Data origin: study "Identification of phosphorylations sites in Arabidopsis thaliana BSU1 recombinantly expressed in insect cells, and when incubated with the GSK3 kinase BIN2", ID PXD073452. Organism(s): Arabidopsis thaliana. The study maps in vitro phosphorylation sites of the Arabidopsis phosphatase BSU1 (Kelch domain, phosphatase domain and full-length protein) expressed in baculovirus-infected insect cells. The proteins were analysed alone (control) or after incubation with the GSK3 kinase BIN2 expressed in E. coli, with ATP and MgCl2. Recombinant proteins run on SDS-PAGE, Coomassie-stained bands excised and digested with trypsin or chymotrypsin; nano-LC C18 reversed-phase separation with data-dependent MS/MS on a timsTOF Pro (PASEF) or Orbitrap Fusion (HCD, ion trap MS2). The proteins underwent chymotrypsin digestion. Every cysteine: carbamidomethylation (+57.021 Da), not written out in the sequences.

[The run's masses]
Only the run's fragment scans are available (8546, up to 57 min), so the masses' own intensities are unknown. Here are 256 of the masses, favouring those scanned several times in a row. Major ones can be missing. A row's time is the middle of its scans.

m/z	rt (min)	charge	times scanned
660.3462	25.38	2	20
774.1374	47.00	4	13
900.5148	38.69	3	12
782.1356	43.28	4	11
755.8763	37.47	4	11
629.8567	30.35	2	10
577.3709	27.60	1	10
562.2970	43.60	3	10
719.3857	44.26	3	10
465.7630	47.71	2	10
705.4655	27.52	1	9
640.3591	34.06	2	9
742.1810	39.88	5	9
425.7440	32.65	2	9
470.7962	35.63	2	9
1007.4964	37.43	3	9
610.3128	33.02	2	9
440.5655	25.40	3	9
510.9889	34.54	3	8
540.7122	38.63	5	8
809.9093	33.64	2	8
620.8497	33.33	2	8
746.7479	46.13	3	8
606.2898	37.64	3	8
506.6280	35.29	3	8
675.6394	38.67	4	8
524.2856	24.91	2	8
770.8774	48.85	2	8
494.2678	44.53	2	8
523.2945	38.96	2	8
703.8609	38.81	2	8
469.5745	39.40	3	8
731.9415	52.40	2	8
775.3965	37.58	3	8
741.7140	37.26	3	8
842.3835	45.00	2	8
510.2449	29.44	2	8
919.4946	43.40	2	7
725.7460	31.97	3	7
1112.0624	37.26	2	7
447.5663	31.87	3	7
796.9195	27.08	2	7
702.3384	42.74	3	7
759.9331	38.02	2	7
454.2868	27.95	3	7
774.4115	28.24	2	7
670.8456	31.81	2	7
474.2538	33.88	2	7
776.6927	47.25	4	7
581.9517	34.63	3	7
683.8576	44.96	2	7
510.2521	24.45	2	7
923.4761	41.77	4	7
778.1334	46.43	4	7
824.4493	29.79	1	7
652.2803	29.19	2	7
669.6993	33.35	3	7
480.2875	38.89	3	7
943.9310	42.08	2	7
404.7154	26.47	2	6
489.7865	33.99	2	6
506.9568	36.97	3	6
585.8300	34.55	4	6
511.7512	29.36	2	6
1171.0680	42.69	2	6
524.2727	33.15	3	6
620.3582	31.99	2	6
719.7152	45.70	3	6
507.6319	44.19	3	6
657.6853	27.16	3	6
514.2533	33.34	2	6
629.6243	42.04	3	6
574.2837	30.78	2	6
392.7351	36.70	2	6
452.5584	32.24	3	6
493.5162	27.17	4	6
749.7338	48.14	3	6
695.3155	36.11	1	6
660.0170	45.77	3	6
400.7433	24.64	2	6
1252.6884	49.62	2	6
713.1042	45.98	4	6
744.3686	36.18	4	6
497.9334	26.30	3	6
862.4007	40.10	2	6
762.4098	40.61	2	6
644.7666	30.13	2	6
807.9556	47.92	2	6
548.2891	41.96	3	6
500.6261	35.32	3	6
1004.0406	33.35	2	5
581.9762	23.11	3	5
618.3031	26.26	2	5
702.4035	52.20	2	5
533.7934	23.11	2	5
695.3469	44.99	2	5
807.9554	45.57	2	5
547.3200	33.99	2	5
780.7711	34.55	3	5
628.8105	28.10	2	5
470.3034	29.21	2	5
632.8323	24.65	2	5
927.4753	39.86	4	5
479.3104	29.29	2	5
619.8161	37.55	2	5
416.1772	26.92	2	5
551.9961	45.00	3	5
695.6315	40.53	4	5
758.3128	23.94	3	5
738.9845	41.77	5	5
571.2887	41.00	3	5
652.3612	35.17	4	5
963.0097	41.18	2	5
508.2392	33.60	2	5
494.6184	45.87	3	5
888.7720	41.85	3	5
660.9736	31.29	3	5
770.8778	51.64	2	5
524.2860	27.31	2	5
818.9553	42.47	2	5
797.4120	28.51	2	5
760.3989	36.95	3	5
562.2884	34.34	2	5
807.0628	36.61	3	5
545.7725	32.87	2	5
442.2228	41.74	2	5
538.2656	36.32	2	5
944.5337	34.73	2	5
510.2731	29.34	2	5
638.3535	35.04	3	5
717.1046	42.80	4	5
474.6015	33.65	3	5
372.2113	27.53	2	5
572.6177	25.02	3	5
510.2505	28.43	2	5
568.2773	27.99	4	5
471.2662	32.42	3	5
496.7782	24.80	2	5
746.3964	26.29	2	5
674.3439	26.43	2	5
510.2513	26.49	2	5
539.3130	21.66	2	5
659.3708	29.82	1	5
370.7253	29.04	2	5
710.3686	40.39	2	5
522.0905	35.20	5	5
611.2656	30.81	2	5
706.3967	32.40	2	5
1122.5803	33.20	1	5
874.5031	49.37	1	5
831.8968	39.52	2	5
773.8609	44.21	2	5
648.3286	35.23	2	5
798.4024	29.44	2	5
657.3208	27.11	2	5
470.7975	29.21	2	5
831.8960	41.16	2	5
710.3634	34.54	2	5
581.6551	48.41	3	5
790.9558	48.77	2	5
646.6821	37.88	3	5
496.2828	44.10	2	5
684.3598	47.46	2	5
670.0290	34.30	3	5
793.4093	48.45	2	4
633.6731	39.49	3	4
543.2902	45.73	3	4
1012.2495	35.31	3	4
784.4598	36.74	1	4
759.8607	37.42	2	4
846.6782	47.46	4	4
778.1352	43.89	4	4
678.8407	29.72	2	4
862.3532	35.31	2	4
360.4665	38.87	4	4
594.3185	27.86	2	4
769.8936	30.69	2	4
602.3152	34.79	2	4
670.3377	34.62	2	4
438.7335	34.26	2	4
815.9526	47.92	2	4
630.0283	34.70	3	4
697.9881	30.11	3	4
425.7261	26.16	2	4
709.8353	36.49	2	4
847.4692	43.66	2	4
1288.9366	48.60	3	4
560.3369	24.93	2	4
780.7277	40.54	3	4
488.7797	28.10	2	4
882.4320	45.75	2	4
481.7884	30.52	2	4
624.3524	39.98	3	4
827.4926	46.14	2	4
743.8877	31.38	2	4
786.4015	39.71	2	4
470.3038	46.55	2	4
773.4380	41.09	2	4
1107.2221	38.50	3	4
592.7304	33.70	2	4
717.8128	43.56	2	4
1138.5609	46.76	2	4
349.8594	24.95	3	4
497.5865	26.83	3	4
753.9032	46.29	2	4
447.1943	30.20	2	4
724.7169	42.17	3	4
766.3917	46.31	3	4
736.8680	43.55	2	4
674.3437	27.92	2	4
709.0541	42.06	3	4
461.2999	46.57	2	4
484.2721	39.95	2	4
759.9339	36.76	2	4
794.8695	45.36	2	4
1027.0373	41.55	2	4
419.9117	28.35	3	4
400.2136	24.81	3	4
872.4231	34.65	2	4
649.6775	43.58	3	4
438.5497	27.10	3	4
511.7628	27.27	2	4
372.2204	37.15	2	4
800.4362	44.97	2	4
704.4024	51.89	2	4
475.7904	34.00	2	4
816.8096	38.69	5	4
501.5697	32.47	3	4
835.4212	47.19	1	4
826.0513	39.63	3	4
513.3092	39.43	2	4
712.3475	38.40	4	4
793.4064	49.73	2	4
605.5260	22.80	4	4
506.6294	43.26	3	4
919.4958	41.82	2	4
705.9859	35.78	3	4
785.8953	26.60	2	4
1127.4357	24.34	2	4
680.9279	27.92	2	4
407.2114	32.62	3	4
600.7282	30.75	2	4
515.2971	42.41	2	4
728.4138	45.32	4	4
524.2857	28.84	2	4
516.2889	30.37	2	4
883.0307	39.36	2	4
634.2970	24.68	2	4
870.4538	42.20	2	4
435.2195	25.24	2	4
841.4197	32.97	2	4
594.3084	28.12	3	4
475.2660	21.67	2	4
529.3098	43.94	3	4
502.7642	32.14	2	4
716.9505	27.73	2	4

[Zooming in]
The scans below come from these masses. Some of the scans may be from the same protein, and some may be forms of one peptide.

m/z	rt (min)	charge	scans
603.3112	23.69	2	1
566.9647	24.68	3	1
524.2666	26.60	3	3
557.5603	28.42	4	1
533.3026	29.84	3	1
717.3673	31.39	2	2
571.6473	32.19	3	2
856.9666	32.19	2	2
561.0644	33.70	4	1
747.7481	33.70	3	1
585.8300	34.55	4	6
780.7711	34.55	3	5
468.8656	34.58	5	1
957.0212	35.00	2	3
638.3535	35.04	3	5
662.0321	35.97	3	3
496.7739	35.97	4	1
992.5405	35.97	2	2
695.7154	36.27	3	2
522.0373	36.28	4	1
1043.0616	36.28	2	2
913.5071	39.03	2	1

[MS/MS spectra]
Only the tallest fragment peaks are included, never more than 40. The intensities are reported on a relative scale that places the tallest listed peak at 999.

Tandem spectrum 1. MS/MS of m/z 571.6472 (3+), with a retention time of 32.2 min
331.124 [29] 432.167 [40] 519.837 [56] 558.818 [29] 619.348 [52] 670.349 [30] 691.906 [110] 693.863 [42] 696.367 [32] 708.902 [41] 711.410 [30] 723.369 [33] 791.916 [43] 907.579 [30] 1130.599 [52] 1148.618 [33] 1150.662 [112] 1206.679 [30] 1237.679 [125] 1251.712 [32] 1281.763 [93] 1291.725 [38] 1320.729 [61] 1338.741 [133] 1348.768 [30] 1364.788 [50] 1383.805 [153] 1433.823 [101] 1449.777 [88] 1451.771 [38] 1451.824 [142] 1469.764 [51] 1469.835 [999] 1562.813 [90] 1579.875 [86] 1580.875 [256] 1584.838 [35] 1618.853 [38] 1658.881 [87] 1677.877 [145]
Peptide: DQSTQDLHKKVISTL 0.90
Protein: Serine/threonine-protein phosphatase BSU1 (BSU1, Q9LR78)
Annotated peaks: 519.837: y9^2+, 1281.763: y11, 691.906: y12^2+, 1469.835: y13, 331.124: b3, 432.167: b4, 907.579: y8-18, 1364.788: y12-18, 1451.824: y13-18, 1579.875: y14-18, 1580.875: y14-17

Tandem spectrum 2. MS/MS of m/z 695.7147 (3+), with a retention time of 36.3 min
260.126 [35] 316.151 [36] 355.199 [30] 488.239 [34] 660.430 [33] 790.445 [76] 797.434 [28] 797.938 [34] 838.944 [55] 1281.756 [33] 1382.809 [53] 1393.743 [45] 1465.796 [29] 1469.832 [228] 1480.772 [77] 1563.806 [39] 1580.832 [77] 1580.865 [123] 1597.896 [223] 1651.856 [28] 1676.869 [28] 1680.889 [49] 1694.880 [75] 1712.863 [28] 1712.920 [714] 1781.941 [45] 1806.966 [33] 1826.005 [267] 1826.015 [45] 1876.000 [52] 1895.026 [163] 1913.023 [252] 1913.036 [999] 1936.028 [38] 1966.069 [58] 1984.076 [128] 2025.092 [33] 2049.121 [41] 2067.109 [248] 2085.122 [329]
Peptide: TASLDQSTQDLHKKVISTL 0.99
Protein: Serine/threonine-protein phosphatase BSU1 (BSU1, Q9LR78)
Annotated peaks: 660.430: y6, 1281.756: y11, 1382.809: y12, 1469.832: y13, 1597.896: y14, 1712.920: y15, 1826.005: y16, 1913.036: y17, 1984.076: y18, 260.126: b3, 488.239: b5, 1580.865: y14-17, 790.445: y14-18^2+, 1895.026: y17-18, 1966.069: y18-18, 355.199: b4-18, 1936.028: b18-18, 2085.122: precursor, 316.151: internal SLD

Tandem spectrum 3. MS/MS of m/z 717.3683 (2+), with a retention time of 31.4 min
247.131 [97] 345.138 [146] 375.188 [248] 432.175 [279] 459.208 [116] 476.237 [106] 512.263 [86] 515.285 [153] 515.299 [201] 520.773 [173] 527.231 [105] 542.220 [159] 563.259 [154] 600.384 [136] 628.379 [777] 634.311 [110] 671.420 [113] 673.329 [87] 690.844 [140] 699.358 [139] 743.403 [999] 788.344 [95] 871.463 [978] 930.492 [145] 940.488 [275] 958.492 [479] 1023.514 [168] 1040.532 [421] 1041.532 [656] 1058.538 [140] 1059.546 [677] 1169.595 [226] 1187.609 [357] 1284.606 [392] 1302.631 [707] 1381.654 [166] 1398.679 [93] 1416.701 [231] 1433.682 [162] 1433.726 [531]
Peptide: VRTASLDQSTQDL 0.99
Protein: Serine/threonine-protein phosphatase BSU1 (BSU1, Q9LR78)
Annotated peaks: 247.131: y2, 375.188: y3, 476.237: y4, 563.259: y5, 515.299: b5, 628.379: b6, 743.403: b7, 871.463: b8, 958.492: b9, 1059.546: b10, 1187.609: b11, 1302.631: b12, 459.208: y4-17, 788.344: y7-18, 940.488: b9-18, 1041.532: b10-18, 1169.595: b11-18, 1284.606: b12-18, 600.384: a6, 1433.726: precursor, 432.175: internal DQST

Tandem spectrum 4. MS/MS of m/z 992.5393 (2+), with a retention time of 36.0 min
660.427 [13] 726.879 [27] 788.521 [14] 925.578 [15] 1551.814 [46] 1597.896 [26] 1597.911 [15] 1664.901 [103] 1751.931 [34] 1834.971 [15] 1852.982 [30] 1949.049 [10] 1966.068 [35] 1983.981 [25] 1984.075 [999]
Peptide: ASLDQSTQDLHKKVISTL 0.99
Protein: Serine/threonine-protein phosphatase BSU1 (BSU1, Q9LR78)
Annotated peaks: 660.427: y6, 788.521: y7, 925.578: y8, 1597.896: y14, 726.879: b13^2+, 1551.814: b14, 1664.901: b15, 1751.931: b16, 1852.982: b17, 1834.971: b17-18, 1984.075: precursor

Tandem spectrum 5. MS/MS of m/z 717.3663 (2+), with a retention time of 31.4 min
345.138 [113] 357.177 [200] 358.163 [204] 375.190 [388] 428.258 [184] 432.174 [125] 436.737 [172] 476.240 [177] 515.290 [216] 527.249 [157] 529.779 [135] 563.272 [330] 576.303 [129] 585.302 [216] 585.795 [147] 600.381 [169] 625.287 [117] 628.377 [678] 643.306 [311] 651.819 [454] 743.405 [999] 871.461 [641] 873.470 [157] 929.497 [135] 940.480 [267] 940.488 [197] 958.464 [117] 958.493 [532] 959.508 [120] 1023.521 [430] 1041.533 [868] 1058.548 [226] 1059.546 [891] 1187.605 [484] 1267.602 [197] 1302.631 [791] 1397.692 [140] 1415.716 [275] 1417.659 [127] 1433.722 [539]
The same precursor as scan 3 and at about the same time. Shared peaks include that scan's b8, b9, b10, b11, b12, y3, y4 and y5.
Peptide: VRTASLDQSTQDL 0.99
Protein: Serine/threonine-protein phosphatase BSU1 (BSU1, Q9LR78)
Annotated peaks: 375.190: y3, 476.240: y4, 563.272: y5, 428.258: b4, 515.290: b5, 628.377: b6, 743.405: b7, 871.461: b8, 958.493: b9, 1059.546: b10, 1187.605: b11, 1302.631: b12, 651.819: b12^2+, 357.177: y3-18, 358.163: y3-17, 940.488: b9-18, 1041.533: b10-18, 585.302: b11-18^2+, 585.795: b11-17^2+, 643.306: b12-17^2+, 600.381: a6, 1433.722: precursor, 432.174: internal DQST

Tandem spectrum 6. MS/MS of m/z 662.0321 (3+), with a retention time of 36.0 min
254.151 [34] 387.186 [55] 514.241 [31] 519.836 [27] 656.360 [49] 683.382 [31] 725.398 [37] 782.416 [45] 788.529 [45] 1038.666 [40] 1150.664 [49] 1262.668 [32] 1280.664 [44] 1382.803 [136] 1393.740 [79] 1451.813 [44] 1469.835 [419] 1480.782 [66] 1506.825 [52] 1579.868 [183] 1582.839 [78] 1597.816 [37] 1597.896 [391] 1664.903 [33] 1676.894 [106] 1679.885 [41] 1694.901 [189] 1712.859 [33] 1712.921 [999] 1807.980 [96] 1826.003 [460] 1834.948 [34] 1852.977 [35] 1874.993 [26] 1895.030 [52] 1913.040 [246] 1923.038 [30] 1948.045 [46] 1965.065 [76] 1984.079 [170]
The same neutral mass as scan 4, at another charge and at about the same time. The peaks in common include scan 4's b15, b17, y7 and y14.
Peptide: ASLDQSTQDLHKKVISTL 0.99
Protein: Serine/threonine-protein phosphatase BSU1 (BSU1, Q9LR78)
Annotated peaks: 788.529: y7, 1038.666: y9, 519.836: y9^2+, 1382.803: y12, 1469.835: y13, 1597.896: y14, 1712.921: y15, 1826.003: y16, 1913.040: y17, 387.186: b4, 1664.903: b15, 1852.977: b17, 1451.813: y13-18, 1694.901: y15-18, 1807.980: y16-18, 1895.030: y17-18, 254.151: b3-18, 656.360: precursor-17^3+, 1984.079: precursor

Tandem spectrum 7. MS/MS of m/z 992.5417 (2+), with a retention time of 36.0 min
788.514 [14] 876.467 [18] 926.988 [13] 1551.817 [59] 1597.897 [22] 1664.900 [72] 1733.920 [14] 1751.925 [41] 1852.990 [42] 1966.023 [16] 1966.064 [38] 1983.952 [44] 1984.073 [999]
The same precursor as scan 4 and at about the same time. Shared peaks include that scan's b14, b15, b16, b17, y7 and y14.
Peptide: ASLDQSTQDLHKKVISTL 0.90
Protein: Serine/threonine-protein phosphatase BSU1 (BSU1, Q9LR78)
Annotated peaks: 788.514: y7, 1597.897: y14, 1551.817: b14, 1664.900: b15, 1751.925: b16, 876.467: b16^2+, 1852.990: b17, 926.988: b17^2+, 1733.920: b16-18, 1984.073: precursor

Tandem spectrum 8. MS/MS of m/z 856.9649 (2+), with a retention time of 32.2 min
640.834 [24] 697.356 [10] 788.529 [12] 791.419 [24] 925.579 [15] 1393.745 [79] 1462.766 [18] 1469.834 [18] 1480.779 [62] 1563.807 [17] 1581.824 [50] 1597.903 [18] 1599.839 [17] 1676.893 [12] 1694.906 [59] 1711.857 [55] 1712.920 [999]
Against scan 4, this peptide measures about 271.15 Da lighter. Recurring here: that scan's y7, y8 and y14. Shifted by that mass: scan 4's b15 to 1393.745 (b12 here), b16 to 1480.779 (b13 here), b17 to 1581.824 (b14 here).
Peptide: DQSTQDLHKKVISTL 0.99
Protein: Serine/threonine-protein phosphatase BSU1 (BSU1, Q9LR78)
Annotated peaks: 788.529: y7, 925.579: y8, 1469.834: y13, 1597.903: y14, 640.834: b11^2+, 1393.745: b12, 1480.779: b13, 1581.824: b14, 791.419: b14^2+, 1462.766: b13-18, 1563.807: b14-18, 1712.920: precursor

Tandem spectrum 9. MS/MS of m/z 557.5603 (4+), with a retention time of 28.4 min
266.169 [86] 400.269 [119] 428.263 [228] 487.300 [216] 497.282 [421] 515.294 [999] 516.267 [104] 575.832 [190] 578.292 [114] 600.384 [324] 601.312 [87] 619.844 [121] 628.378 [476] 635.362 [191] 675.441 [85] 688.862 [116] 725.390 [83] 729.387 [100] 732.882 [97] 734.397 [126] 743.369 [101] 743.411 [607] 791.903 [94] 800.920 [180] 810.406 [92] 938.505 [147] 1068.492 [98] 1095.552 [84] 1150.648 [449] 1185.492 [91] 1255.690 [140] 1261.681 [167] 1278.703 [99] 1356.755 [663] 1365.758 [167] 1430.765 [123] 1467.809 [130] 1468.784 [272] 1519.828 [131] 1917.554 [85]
Against scan 3, this peptide measures about 793.49 Da heavier. Recurring here: scan 3's b5, b6 and b7. Shifted by that mass: that scan's y5 to 1356.755 (y12 here).
Peptide: VRTASLDQSTQDLHKKVIST 0.90
Protein: Serine/threonine-protein phosphatase BSU1 (BSU1, Q9LR78)
Annotated peaks: 675.441: y6, 635.362: y11^2+, 1356.755: y12, 428.263: b4, 515.294: b5, 628.378: b6, 743.411: b7, 575.832: y10-18^2+, 734.397: y13-17^2+, 791.903: y14-17^2+, 497.282: b5-18, 725.390: b7-18, 400.269: a4, 487.300: a5, 600.384: a6

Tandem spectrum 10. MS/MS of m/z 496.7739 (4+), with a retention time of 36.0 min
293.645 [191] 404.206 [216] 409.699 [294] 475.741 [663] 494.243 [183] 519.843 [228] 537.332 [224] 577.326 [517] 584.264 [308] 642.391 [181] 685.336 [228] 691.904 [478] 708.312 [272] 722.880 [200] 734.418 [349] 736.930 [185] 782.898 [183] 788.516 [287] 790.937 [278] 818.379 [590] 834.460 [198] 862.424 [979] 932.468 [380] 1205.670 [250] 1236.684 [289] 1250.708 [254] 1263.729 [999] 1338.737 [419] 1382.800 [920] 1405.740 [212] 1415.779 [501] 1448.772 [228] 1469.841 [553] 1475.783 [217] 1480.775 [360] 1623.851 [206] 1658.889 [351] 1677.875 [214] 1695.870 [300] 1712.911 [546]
The same neutral mass as scan 6, in a different charge state and at about the same time. Recurring here: that scan's y7, y9^2+, y12, y13 and y15.
Peptide: ASLDQSTQDLHKKVISTL 0.90
Protein: Serine/threonine-protein phosphatase BSU1 (BSU1, Q9LR78)
Annotated peaks: 788.516: y7, 519.843: y9^2+, 1382.800: y12, 691.904: y12^2+, 1469.841: y13, 1712.911: y15, 1263.729: y11-18, 790.937: y14-17^2+, 1695.870: y15-17, 584.264: b6-18

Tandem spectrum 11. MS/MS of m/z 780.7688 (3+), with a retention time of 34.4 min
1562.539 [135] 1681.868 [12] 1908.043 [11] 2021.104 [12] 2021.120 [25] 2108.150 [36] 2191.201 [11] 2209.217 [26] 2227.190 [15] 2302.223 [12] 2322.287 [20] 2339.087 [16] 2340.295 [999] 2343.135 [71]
Compared with scan 7, this peptide measures about 356.22 Da heavier. Shifted by that mass: scan 7's b14 to 1908.043 (b17 here), b15 to 2021.120 (b18 here), b16 to 2108.150 (b19 here), b17 to 2209.217 (b20 here).
Peptide: VRTASLDQSTQDLHKKVISTL 0.60
Protein: Serine/threonine-protein phosphatase BSU1 (BSU1, Q9LR78), if the peptide is right
Annotated peaks: 1908.043: b17, 2021.120: b18, 2108.150: b19, 2209.217: b20, 2191.201: b20-18, 2340.295: precursor

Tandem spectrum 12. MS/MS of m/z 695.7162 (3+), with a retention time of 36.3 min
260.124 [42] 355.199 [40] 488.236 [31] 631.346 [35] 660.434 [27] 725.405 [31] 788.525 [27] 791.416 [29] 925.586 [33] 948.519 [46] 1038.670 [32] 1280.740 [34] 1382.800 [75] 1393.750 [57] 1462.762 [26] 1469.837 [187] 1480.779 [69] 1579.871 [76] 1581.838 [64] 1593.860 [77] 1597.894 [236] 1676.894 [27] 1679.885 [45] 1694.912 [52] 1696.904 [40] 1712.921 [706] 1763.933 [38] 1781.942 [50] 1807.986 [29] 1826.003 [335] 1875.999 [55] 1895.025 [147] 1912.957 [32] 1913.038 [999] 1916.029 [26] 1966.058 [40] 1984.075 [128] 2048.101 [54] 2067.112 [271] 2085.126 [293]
Same precursor as scan 2 and at about the same time. Shared peaks include that scan's y6, y12, y13, y14, y15, y16, y17 and y18.
Peptide: TASLDQSTQDLHKKVISTL 0.99
Protein: Serine/threonine-protein phosphatase BSU1 (BSU1, Q9LR78)
Annotated peaks: 660.434: y6, 788.525: y7, 925.586: y8, 1038.670: y9, 1382.800: y12, 1469.837: y13, 1597.894: y14, 1712.921: y15, 1826.003: y16, 1913.038: y17, 1984.075: y18, 260.124: b3, 488.236: b5, 1579.871: y14-18, 1694.912: y15-18, 1807.986: y16-18, 1895.025: y17-18, 1966.058: y18-18, 355.199: b4-18, 2085.126: precursor

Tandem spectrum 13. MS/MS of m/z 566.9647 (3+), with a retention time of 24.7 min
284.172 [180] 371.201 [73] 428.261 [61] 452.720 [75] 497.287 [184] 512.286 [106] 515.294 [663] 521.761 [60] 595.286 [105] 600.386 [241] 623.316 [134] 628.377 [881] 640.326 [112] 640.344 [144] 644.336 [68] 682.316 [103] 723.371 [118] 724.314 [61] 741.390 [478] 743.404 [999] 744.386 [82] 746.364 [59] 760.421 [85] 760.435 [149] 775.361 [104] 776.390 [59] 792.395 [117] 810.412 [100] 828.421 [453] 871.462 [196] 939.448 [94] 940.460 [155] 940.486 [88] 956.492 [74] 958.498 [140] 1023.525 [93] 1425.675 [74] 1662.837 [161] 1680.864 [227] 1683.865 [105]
Relative to scan 3, this peptide measures about 265.15 Da heavier. Shared peaks include that scan's b5, b6, b7, b8 and b9. Moved by the same mass: scan 3's y2 to 512.286 (y4 here), y3 to 640.344 (y5 here), y4 to 741.390 (y6 here), y5 to 828.421 (y7 here).
Peptide: VRTASLDQSTQDLHK 0.99
Protein: Serine/threonine-protein phosphatase BSU1 (BSU1, Q9LR78)
Annotated peaks: 284.172: y2, 512.286: y4, 640.344: y5, 741.390: y6, 371.201: y6^2+, 828.421: y7, 428.261: b4, 515.294: b5, 628.377: b6, 743.404: b7, 871.462: b8, 958.498: b9, 623.316: y5-17, 723.371: y6-18, 810.412: y7-18, 939.448: y8-17, 497.287: b5-18, 940.486: b9-18, 521.761: b10-17^2+, 600.386: a6

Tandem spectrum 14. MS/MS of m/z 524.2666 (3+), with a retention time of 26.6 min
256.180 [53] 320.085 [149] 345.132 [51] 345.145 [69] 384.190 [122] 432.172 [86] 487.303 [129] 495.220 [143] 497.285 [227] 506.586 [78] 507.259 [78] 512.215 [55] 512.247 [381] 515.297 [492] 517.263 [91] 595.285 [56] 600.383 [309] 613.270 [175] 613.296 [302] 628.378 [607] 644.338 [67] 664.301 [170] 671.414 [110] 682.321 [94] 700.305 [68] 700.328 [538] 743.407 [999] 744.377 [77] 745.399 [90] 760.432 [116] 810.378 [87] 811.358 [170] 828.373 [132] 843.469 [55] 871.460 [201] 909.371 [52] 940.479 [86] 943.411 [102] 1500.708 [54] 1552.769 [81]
Against scan 13, the neutral mass is about 128.09 Da lighter. Recurring here: scan 13's b5, b6, b7 and b8. Shifted by that mass: scan 13's y4 to 384.190 (y3 here), y5 to 512.247 (y4 here), y6 to 613.296 (y5 here), y7 to 700.328 (y6 here).
Peptide: VRTASLDQSTQDLH 0.99
Protein: Serine/threonine-protein phosphatase BSU1 (BSU1, Q9LR78)
Annotated peaks: 384.190: y3, 512.247: y4, 613.296: y5, 700.328: y6, 943.411: y8, 256.180: b2, 515.297: b5, 628.378: b6, 743.407: b7, 871.460: b8, 495.220: y4-17, 595.285: y5-18, 682.321: y6-18, 810.378: y7-18, 811.358: y7-17, 497.285: b5-18, 940.479: b9-18, 487.303: a5, 600.383: a6, 843.469: a8, 432.172: internal DQST

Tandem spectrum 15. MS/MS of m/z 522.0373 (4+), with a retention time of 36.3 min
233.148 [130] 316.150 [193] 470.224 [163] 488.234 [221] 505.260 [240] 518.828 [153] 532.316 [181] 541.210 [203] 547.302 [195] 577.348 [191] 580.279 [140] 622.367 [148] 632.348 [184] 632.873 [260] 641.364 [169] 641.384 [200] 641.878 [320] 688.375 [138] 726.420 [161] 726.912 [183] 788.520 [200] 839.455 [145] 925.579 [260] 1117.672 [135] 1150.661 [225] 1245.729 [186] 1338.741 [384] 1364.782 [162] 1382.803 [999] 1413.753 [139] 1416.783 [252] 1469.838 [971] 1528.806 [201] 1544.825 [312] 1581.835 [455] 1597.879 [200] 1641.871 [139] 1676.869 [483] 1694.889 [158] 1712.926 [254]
Same neutral mass as scan 2, at another charge and at about the same time. Recurring here: that scan's b5, y12, y13, y14 and y15.
Peptide: TASLDQSTQDLHKKVISTL 0.99
Protein: Serine/threonine-protein phosphatase BSU1 (BSU1, Q9LR78)
Annotated peaks: 233.148: y2, 788.520: y7, 925.579: y8, 577.348: y10^2+, 641.384: y11^2+, 1382.803: y12, 1469.838: y13, 1597.879: y14, 1712.926: y15, 488.234: b5, 632.873: y11-17^2+, 1364.782: y12-18, 726.420: y13-18^2+, 726.912: y13-17^2+, 1694.889: y15-18, 470.224: b5-18, 316.150: internal SLD

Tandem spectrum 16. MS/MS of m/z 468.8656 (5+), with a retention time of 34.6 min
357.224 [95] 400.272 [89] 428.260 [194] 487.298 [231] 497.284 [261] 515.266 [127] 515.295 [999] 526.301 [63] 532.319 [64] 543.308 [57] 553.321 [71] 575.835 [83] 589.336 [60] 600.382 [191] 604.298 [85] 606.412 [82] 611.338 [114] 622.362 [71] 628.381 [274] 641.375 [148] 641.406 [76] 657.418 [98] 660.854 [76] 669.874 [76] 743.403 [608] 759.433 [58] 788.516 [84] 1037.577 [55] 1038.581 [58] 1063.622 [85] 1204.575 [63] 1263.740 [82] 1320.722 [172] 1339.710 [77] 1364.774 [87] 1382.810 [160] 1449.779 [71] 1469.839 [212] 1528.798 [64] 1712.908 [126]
Relative to scan 9, this peptide measures about 113.08 Da heavier. The peaks in common include scan 9's b4, b5, b6 and b7. Shifted by that mass: that scan's y6 to 788.516 (y7 here), y12 to 1469.839 (y13 here).
Peptide: VRTASLDQSTQDLHKKVISTL 0.90
Protein: Serine/threonine-protein phosphatase BSU1 (BSU1, Q9LR78)
Annotated peaks: 788.516: y7, 641.375: y11^2+, 1382.810: y12, 1469.839: y13, 1712.908: y15, 357.224: b3, 428.260: b4, 515.295: b5, 628.381: b6, 743.403: b7, 1263.740: y11-18, 1364.774: y12-18, 497.284: b5-18, 487.298: a5, 600.382: a6

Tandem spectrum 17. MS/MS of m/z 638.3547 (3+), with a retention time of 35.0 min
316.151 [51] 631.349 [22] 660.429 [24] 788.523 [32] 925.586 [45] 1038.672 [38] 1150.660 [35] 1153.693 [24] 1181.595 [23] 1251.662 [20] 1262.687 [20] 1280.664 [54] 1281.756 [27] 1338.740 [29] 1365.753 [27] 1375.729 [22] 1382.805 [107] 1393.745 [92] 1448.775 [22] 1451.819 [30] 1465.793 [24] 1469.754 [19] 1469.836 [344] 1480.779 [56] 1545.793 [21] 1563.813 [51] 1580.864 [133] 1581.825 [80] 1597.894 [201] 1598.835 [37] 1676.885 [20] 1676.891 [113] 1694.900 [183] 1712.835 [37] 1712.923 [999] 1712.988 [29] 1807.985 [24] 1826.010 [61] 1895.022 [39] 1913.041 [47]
Compared with scan 4, the neutral mass is about 71.02 Da lighter. Shared peaks include scan 4's y6, y7, y8 and y14. Shifted by that mass: that scan's b14 to 1480.779 (b13 here).
Peptide: SLDQSTQDLHKKVISTL 0.99
Protein: Serine/threonine-protein phosphatase BSU1 (BSU1, Q9LR78)
Annotated peaks: 660.429: y6, 788.523: y7, 925.586: y8, 1038.672: y9, 1153.693: y10, 1281.756: y11, 1382.805: y12, 1469.836: y13, 1597.894: y14, 1712.923: y15, 1826.010: y16, 316.151: b3, 1480.779: b13, 1451.819: y13-18, 1580.864: y14-17, 1694.900: y15-18, 1807.985: y16-18, 1913.041: precursor

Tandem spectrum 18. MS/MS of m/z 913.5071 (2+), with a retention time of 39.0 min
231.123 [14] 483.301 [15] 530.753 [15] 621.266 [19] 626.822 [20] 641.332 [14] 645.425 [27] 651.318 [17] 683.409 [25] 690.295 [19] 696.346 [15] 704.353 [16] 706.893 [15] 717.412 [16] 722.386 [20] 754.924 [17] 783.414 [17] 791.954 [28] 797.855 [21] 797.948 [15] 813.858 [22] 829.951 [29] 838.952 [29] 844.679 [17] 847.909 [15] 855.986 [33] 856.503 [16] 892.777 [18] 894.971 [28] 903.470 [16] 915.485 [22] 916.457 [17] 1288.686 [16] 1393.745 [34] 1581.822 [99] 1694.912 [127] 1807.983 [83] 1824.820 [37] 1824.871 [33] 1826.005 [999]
Peptide: DQSTQDLHKKVISTLL 0.90
Protein: Serine/threonine-protein phosphatase BSU1 (BSU1, Q9LR78)
Annotated peaks: 645.425: y6, 791.954: y14^2+, 855.986: y15^2+, 1393.745: b12, 1581.822: b14, 1694.912: b15, 838.952: b15-18^2+, 1826.005: precursor

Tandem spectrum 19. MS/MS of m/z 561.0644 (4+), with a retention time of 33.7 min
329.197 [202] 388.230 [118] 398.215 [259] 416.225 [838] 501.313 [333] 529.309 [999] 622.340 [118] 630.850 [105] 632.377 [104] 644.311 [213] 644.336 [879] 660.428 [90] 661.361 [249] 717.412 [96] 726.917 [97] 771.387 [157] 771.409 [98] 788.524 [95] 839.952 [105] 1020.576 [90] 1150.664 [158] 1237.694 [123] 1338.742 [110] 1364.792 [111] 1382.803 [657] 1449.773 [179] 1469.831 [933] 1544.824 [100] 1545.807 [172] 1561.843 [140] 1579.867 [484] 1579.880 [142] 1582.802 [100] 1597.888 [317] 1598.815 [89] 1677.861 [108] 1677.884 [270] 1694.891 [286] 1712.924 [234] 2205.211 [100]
Compared with scan 16, this peptide measures about 99.06 Da lighter. Recurring here: that scan's y7, y12, y13 and y15. Shifted by that mass: that scan's b4 to 329.197 (b3 here), b5 to 416.225 (b4 here), b6 to 529.309 (b5 here), b7 to 644.336 (b6 here).
Peptide: RTASLDQSTQDLHKKVISTL 0.90
Protein: Serine/threonine-protein phosphatase BSU1 (BSU1, Q9LR78)
Annotated peaks: 660.428: y6, 788.524: y7, 1382.803: y12, 1469.831: y13, 1597.888: y14, 1712.924: y15, 329.197: b3, 416.225: b4, 529.309: b5, 644.336: b6, 632.377: y11-18^2+, 1364.792: y12-18, 1579.880: y14-18, 1694.891: y15-18, 398.215: b4-18, 388.230: a4, 501.313: a5

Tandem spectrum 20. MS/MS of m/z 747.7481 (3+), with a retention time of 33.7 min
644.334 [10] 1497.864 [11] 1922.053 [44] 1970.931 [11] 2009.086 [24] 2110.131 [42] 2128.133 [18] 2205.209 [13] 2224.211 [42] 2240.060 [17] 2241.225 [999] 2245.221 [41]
Against scan 6, the neutral mass is about 257.15 Da heavier. Shifted by that mass: that scan's b4 to 644.334 (b6 here), b15 to 1922.053 (b17 here), b17 to 2110.131 (b19 here).
Peptide: RTASLDQSTQDLHKKVISTL 0.60
Protein: Serine/threonine-protein phosphatase BSU1 (BSU1, Q9LR78), if the peptide is right
Annotated peaks: 644.334: b6, 1922.053: b17, 2009.086: b18, 2110.131: b19, 2241.225: precursor

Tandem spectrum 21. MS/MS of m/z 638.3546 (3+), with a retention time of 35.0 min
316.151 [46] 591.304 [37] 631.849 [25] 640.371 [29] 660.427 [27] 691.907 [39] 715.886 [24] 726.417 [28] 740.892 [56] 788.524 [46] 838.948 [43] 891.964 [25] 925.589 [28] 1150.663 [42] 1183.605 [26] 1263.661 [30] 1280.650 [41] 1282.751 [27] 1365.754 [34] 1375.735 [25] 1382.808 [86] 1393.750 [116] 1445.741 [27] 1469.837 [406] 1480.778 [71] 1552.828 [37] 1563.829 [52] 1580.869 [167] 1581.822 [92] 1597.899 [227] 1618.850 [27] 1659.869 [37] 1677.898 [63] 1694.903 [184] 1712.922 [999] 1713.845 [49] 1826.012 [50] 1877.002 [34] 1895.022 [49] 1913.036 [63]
Same precursor as scan 17 and at about the same time. Shared peaks include scan 17's y6, y7, y8, y12, y13, y14, y15 and y16.
Peptide: SLDQSTQDLHKKVISTL 0.99
Protein: Serine/threonine-protein phosphatase BSU1 (BSU1, Q9LR78)
Annotated peaks: 660.427: y6, 788.524: y7, 925.589: y8, 1382.808: y12, 691.907: y12^2+, 1469.837: y13, 1597.899: y14, 1712.922: y15, 1826.012: y16, 316.151: b3, 1480.778: b13, 740.892: b13^2+, 726.417: y13-18^2+, 1580.869: y14-17, 1694.903: y15-18, 1913.036: precursor

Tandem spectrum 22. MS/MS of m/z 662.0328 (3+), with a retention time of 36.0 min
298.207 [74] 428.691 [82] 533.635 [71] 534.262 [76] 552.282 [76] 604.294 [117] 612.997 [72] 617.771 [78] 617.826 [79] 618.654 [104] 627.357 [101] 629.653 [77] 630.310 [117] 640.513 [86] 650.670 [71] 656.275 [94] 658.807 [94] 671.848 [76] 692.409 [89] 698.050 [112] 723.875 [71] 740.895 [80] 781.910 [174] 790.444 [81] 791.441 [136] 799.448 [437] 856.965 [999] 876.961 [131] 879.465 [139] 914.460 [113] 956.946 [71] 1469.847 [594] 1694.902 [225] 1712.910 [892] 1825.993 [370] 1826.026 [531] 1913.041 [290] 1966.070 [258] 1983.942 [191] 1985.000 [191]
The same precursor as scan 6 and at about the same time. Recurring here: that scan's y13, y15, y16 and y17.
Peptide: ASLDQSTQDLHKKVISTL 0.90
Protein: Serine/threonine-protein phosphatase BSU1 (BSU1, Q9LR78)
Annotated peaks: 1469.847: y13, 799.448: y14^2+, 1712.910: y15, 856.965: y15^2+, 1825.993: y16, 1913.041: y17, 790.444: y14-18^2+, 1694.902: y15-18

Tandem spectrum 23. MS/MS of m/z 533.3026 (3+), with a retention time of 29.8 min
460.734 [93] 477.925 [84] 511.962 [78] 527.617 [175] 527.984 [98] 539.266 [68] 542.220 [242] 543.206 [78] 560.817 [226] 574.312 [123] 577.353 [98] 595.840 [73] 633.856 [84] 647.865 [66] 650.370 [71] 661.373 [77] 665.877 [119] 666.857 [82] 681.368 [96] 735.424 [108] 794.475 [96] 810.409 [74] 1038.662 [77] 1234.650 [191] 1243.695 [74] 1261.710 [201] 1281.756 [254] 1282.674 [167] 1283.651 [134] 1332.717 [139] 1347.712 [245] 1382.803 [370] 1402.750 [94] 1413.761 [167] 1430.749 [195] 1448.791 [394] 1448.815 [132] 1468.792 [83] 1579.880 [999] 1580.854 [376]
Relative to scan 17, this peptide measures about 315.16 Da lighter. The peaks in common include scan 17's y9, y11 and y12.
Peptide: QSTQDLHKKVISTL 0.90
Protein: Serine/threonine-protein phosphatase BSU1 (BSU1, Q9LR78)
Annotated peaks: 1038.662: y9, 577.353: y10^2+, 1281.756: y11, 1382.803: y12, 735.424: y13^2+, 542.220: b5-18, 543.206: b5-17, 460.734: b8-18^2+, 574.312: b10-18^2+, 1448.791: b13-18

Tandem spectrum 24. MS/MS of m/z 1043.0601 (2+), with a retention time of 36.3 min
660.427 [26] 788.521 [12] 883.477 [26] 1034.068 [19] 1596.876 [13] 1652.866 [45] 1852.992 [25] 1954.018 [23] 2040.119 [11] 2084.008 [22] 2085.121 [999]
Compared with scan 7, this peptide measures about 101.04 Da heavier. Recurring here: scan 7's y7. Moved by the same mass: scan 7's b14 to 1652.866 (b15 here), b16 to 1852.992 (b17 here), b17 to 1954.018 (b18 here).
Peptide: TASLDQSTQDLHKKVISTL 0.90
Protein: Serine/threonine-protein phosphatase BSU1 (BSU1, Q9LR78)
Annotated peaks: 660.427: y6, 788.521: y7, 1652.866: b15, 883.477: b16^2+, 1852.992: b17, 1954.018: b18, 1034.068: precursor-18^2+, 2085.121: precursor

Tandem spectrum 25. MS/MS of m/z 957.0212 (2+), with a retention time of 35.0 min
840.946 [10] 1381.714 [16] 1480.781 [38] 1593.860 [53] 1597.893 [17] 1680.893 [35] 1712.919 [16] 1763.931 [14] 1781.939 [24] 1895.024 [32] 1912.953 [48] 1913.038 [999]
The same neutral mass as scan 21, at another charge and at about the same time. Shared peaks include scan 21's b13, y14 and y15.
Peptide: SLDQSTQDLHKKVISTL 0.90
Protein: Serine/threonine-protein phosphatase BSU1 (BSU1, Q9LR78)
Annotated peaks: 1597.893: y14, 1712.919: y15, 1381.714: b12, 1480.781: b13, 1593.860: b14, 1680.893: b15, 840.946: b15^2+, 1781.939: b16, 1763.931: b16-18, 1913.038: precursor

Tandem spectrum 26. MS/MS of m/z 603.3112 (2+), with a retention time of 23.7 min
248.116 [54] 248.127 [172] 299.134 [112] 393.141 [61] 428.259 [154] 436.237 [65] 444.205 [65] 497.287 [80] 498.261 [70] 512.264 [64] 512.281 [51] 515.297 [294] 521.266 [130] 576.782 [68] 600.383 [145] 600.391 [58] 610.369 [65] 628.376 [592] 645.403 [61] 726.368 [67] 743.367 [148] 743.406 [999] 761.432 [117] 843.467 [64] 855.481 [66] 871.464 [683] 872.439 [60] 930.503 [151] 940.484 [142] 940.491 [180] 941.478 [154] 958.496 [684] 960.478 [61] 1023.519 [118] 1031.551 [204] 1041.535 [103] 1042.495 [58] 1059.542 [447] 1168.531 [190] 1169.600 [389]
Relative to scan 5, this peptide measures about 228.11 Da lighter. Shared peaks include scan 5's b4, b5, b6, b7, b8, b9 and b10. Moved by the same mass: that scan's y4 to 248.127 (y2 here).
Peptide: VRTASLDQSTQ 0.99
Protein: Serine/threonine-protein phosphatase BSU1 (BSU1, Q9LR78)
Annotated peaks: 248.127: y2, 428.259: b4, 515.297: b5, 628.376: b6, 743.406: b7, 871.464: b8, 436.237: b8^2+, 958.496: b9, 1059.542: b10, 497.287: b5-18, 498.261: b5-17, 610.369: b6-18, 726.368: b7-17, 940.484: b9-18, 941.478: b9-17, 1041.535: b10-18, 521.266: b10-18^2+, 600.383: a6, 843.467: a8, 930.503: a9, 1031.551: a10

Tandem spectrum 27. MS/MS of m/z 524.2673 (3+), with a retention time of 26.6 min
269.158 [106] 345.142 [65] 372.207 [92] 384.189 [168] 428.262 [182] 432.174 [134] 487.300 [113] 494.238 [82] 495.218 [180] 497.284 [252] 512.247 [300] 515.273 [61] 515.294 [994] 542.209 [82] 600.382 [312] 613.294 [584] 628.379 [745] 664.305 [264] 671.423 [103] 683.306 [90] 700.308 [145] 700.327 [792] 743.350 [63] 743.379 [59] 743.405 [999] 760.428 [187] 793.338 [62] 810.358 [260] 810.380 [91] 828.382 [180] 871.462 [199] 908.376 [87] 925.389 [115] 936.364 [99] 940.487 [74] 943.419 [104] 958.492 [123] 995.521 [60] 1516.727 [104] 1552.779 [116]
Same precursor as scan 14 and at about the same time. Shared peaks include scan 14's b6, b7, b8, y3, y4, y5, y6 and y8.
Peptide: VRTASLDQSTQDLH 0.99
Protein: Serine/threonine-protein phosphatase BSU1 (BSU1, Q9LR78)
Annotated peaks: 269.158: y2, 384.189: y3, 512.247: y4, 613.294: y5, 700.327: y6, 828.382: y7, 943.419: y8, 428.262: b4, 515.294: b5, 628.379: b6, 743.405: b7, 372.207: b7^2+, 871.462: b8, 958.492: b9, 494.238: y4-18, 495.218: y4-17, 683.306: y6-17, 810.380: y7-18, 497.284: b5-18, 940.487: b9-18, 487.300: a5, 600.382: a6, 345.142: internal TQD, 432.174: internal DQST

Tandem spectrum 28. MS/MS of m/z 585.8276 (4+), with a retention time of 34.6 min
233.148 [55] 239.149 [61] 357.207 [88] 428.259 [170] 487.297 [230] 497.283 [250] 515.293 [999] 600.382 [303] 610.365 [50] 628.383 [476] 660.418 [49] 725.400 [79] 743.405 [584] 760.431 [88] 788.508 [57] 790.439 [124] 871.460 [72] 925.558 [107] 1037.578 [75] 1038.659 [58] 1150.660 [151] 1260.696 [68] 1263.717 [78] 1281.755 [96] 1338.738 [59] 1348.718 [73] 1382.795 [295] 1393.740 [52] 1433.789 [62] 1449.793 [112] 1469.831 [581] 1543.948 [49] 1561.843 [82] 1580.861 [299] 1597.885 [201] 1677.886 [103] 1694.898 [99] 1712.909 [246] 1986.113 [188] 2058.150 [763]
Same neutral mass as scan 16, at another charge and at about the same time. The peaks in common include scan 16's b4, b5, b6, b7, y12, y13 and y15.
Peptide: VRTASLDQSTQDLHKKVISTL 0.99
Protein: Serine/threonine-protein phosphatase BSU1 (BSU1, Q9LR78)
Annotated peaks: 233.148: y2, 660.418: y6, 1038.659: y9, 1281.755: y11, 1382.795: y12, 1469.831: y13, 1597.885: y14, 1712.909: y15, 428.259: b4, 515.293: b5, 628.383: b6, 743.405: b7, 871.460: b8, 1580.861: y14-17, 790.439: y14-18^2+, 1694.898: y15-18, 239.149: b2-17, 497.283: b5-18, 610.365: b6-18, 725.400: b7-18, 487.297: a5, 600.382: a6

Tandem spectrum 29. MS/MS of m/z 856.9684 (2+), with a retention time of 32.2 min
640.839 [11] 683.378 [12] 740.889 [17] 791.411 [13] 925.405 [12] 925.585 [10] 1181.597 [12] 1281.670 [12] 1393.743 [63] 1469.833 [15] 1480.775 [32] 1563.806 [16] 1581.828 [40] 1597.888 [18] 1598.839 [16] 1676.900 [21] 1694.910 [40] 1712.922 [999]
The same precursor as scan 8 and at about the same time. Recurring here: scan 8's b11^2+, b12, b13, b14, b14^2+, y8, y13 and y14.
Peptide: DQSTQDLHKKVISTL 0.99
Protein: Serine/threonine-protein phosphatase BSU1 (BSU1, Q9LR78)
Annotated peaks: 925.585: y8, 1469.833: y13, 1597.888: y14, 925.405: b8, 1181.597: b10, 640.839: b11^2+, 1393.743: b12, 1480.775: b13, 740.889: b13^2+, 1581.828: b14, 791.411: b14^2+, 1563.806: b14-18, 1712.922: precursor

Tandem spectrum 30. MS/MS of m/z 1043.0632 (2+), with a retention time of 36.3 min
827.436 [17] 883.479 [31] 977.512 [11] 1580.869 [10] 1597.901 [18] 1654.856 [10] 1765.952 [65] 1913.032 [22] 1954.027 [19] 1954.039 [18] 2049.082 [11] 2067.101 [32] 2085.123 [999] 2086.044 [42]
Against scan 6, this peptide measures about 101.04 Da heavier. Shared peaks include scan 6's y14 and y17. Moved by the same mass: scan 6's b15 to 1765.952 (b16 here), b17 to 1954.027 (b18 here).
Peptide: TASLDQSTQDLHKKVISTL 0.60
Protein: Serine/threonine-protein phosphatase BSU1 (BSU1, Q9LR78), if the peptide is right
Annotated peaks: 1597.901: y14, 1913.032: y17, 1765.952: b16, 883.479: b16^2+, 1954.027: b18, 977.512: b18^2+, 1580.869: y14-17, 2085.123: precursor

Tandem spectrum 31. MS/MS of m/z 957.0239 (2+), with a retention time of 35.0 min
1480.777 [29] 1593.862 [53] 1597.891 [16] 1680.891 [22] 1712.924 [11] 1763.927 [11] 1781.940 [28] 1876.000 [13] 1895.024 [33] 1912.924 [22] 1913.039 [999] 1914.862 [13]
The same precursor as scan 25 and at about the same time. The peaks in common include scan 25's b13, b14, b15, b16, y14 and y15.
Peptide: SLDQSTQDLHKKVISTL 0.90
Protein: Serine/threonine-protein phosphatase BSU1 (BSU1, Q9LR78)
Annotated peaks: 1597.891: y14, 1712.924: y15, 1480.777: b13, 1593.862: b14, 1680.891: b15, 1781.940: b16, 1763.927: b16-18, 1913.039: precursor

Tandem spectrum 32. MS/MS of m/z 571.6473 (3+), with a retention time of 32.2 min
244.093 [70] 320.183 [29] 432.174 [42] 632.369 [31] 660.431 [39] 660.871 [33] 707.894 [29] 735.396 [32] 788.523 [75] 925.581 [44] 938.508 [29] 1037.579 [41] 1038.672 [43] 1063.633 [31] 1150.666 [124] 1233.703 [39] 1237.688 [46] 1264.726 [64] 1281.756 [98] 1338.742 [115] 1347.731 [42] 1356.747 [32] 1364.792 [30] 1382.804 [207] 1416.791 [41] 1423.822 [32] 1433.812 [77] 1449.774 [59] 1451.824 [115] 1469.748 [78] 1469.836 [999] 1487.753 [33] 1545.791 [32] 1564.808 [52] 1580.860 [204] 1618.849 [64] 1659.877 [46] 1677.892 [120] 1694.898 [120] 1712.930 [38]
The same precursor as scan 1 and at about the same time. Shared peaks include scan 1's b4, y11 and y13.
Peptide: DQSTQDLHKKVISTL 0.99
Protein: Serine/threonine-protein phosphatase BSU1 (BSU1, Q9LR78)
Annotated peaks: 320.183: y3, 660.431: y6, 788.523: y7, 925.581: y8, 1038.672: y9, 1281.756: y11, 1382.804: y12, 1469.836: y13, 244.093: b2, 432.174: b4, 1264.726: y11-17, 1364.792: y12-18, 1451.824: y13-18, 1580.860: y14-17, 1564.808: b14-17, 1712.930: precursor

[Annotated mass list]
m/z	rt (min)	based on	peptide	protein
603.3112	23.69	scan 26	VRTASLDQSTQ	BSU1
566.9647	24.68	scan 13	VRTASLDQSTQDLHK	BSU1
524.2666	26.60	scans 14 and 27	VRTASLDQSTQDLH	BSU1
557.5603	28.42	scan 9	VRTASLDQSTQDLHKKVIST	BSU1
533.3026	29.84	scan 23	QSTQDLHKKVISTL	BSU1
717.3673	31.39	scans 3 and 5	VRTASLDQSTQDL	BSU1
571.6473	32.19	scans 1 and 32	DQSTQDLHKKVISTL	BSU1
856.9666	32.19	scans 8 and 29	DQSTQDLHKKVISTL	BSU1
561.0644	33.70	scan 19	RTASLDQSTQDLHKKVISTL	BSU1
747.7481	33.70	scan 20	RTASLDQSTQDLHKKVISTL (uncertain)	BSU1, if the peptide is right
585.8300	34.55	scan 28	VRTASLDQSTQDLHKKVISTL	BSU1
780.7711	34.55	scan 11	VRTASLDQSTQDLHKKVISTL (uncertain)	BSU1, if the peptide is right
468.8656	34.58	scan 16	VRTASLDQSTQDLHKKVISTL	BSU1
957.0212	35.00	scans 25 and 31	SLDQSTQDLHKKVISTL	BSU1
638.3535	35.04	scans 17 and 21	SLDQSTQDLHKKVISTL	BSU1
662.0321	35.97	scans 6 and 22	ASLDQSTQDLHKKVISTL	BSU1
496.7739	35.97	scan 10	ASLDQSTQDLHKKVISTL	BSU1
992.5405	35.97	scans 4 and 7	ASLDQSTQDLHKKVISTL	BSU1
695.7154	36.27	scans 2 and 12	TASLDQSTQDLHKKVISTL	BSU1
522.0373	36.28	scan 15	TASLDQSTQDLHKKVISTL	BSU1
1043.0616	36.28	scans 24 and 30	TASLDQSTQDLHKKVISTL	BSU1
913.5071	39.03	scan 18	DQSTQDLHKKVISTLL	BSU1

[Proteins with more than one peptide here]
- Scans 1, 2, 3, 4, 5, 6, 7, 8, 9, 10, 12, 13, 14, 15, 16, 17, 18, 19, 21, 22, 23, 24, 25, 26, 27, 28, 29, 31 and 32: 13 peptides of Serine/threonine-protein phosphatase BSU1 (BSU1, Q9LR78). These scans cover residues 440-461 of its 793 residues. Scans 11, 20 and 30 may belong here too.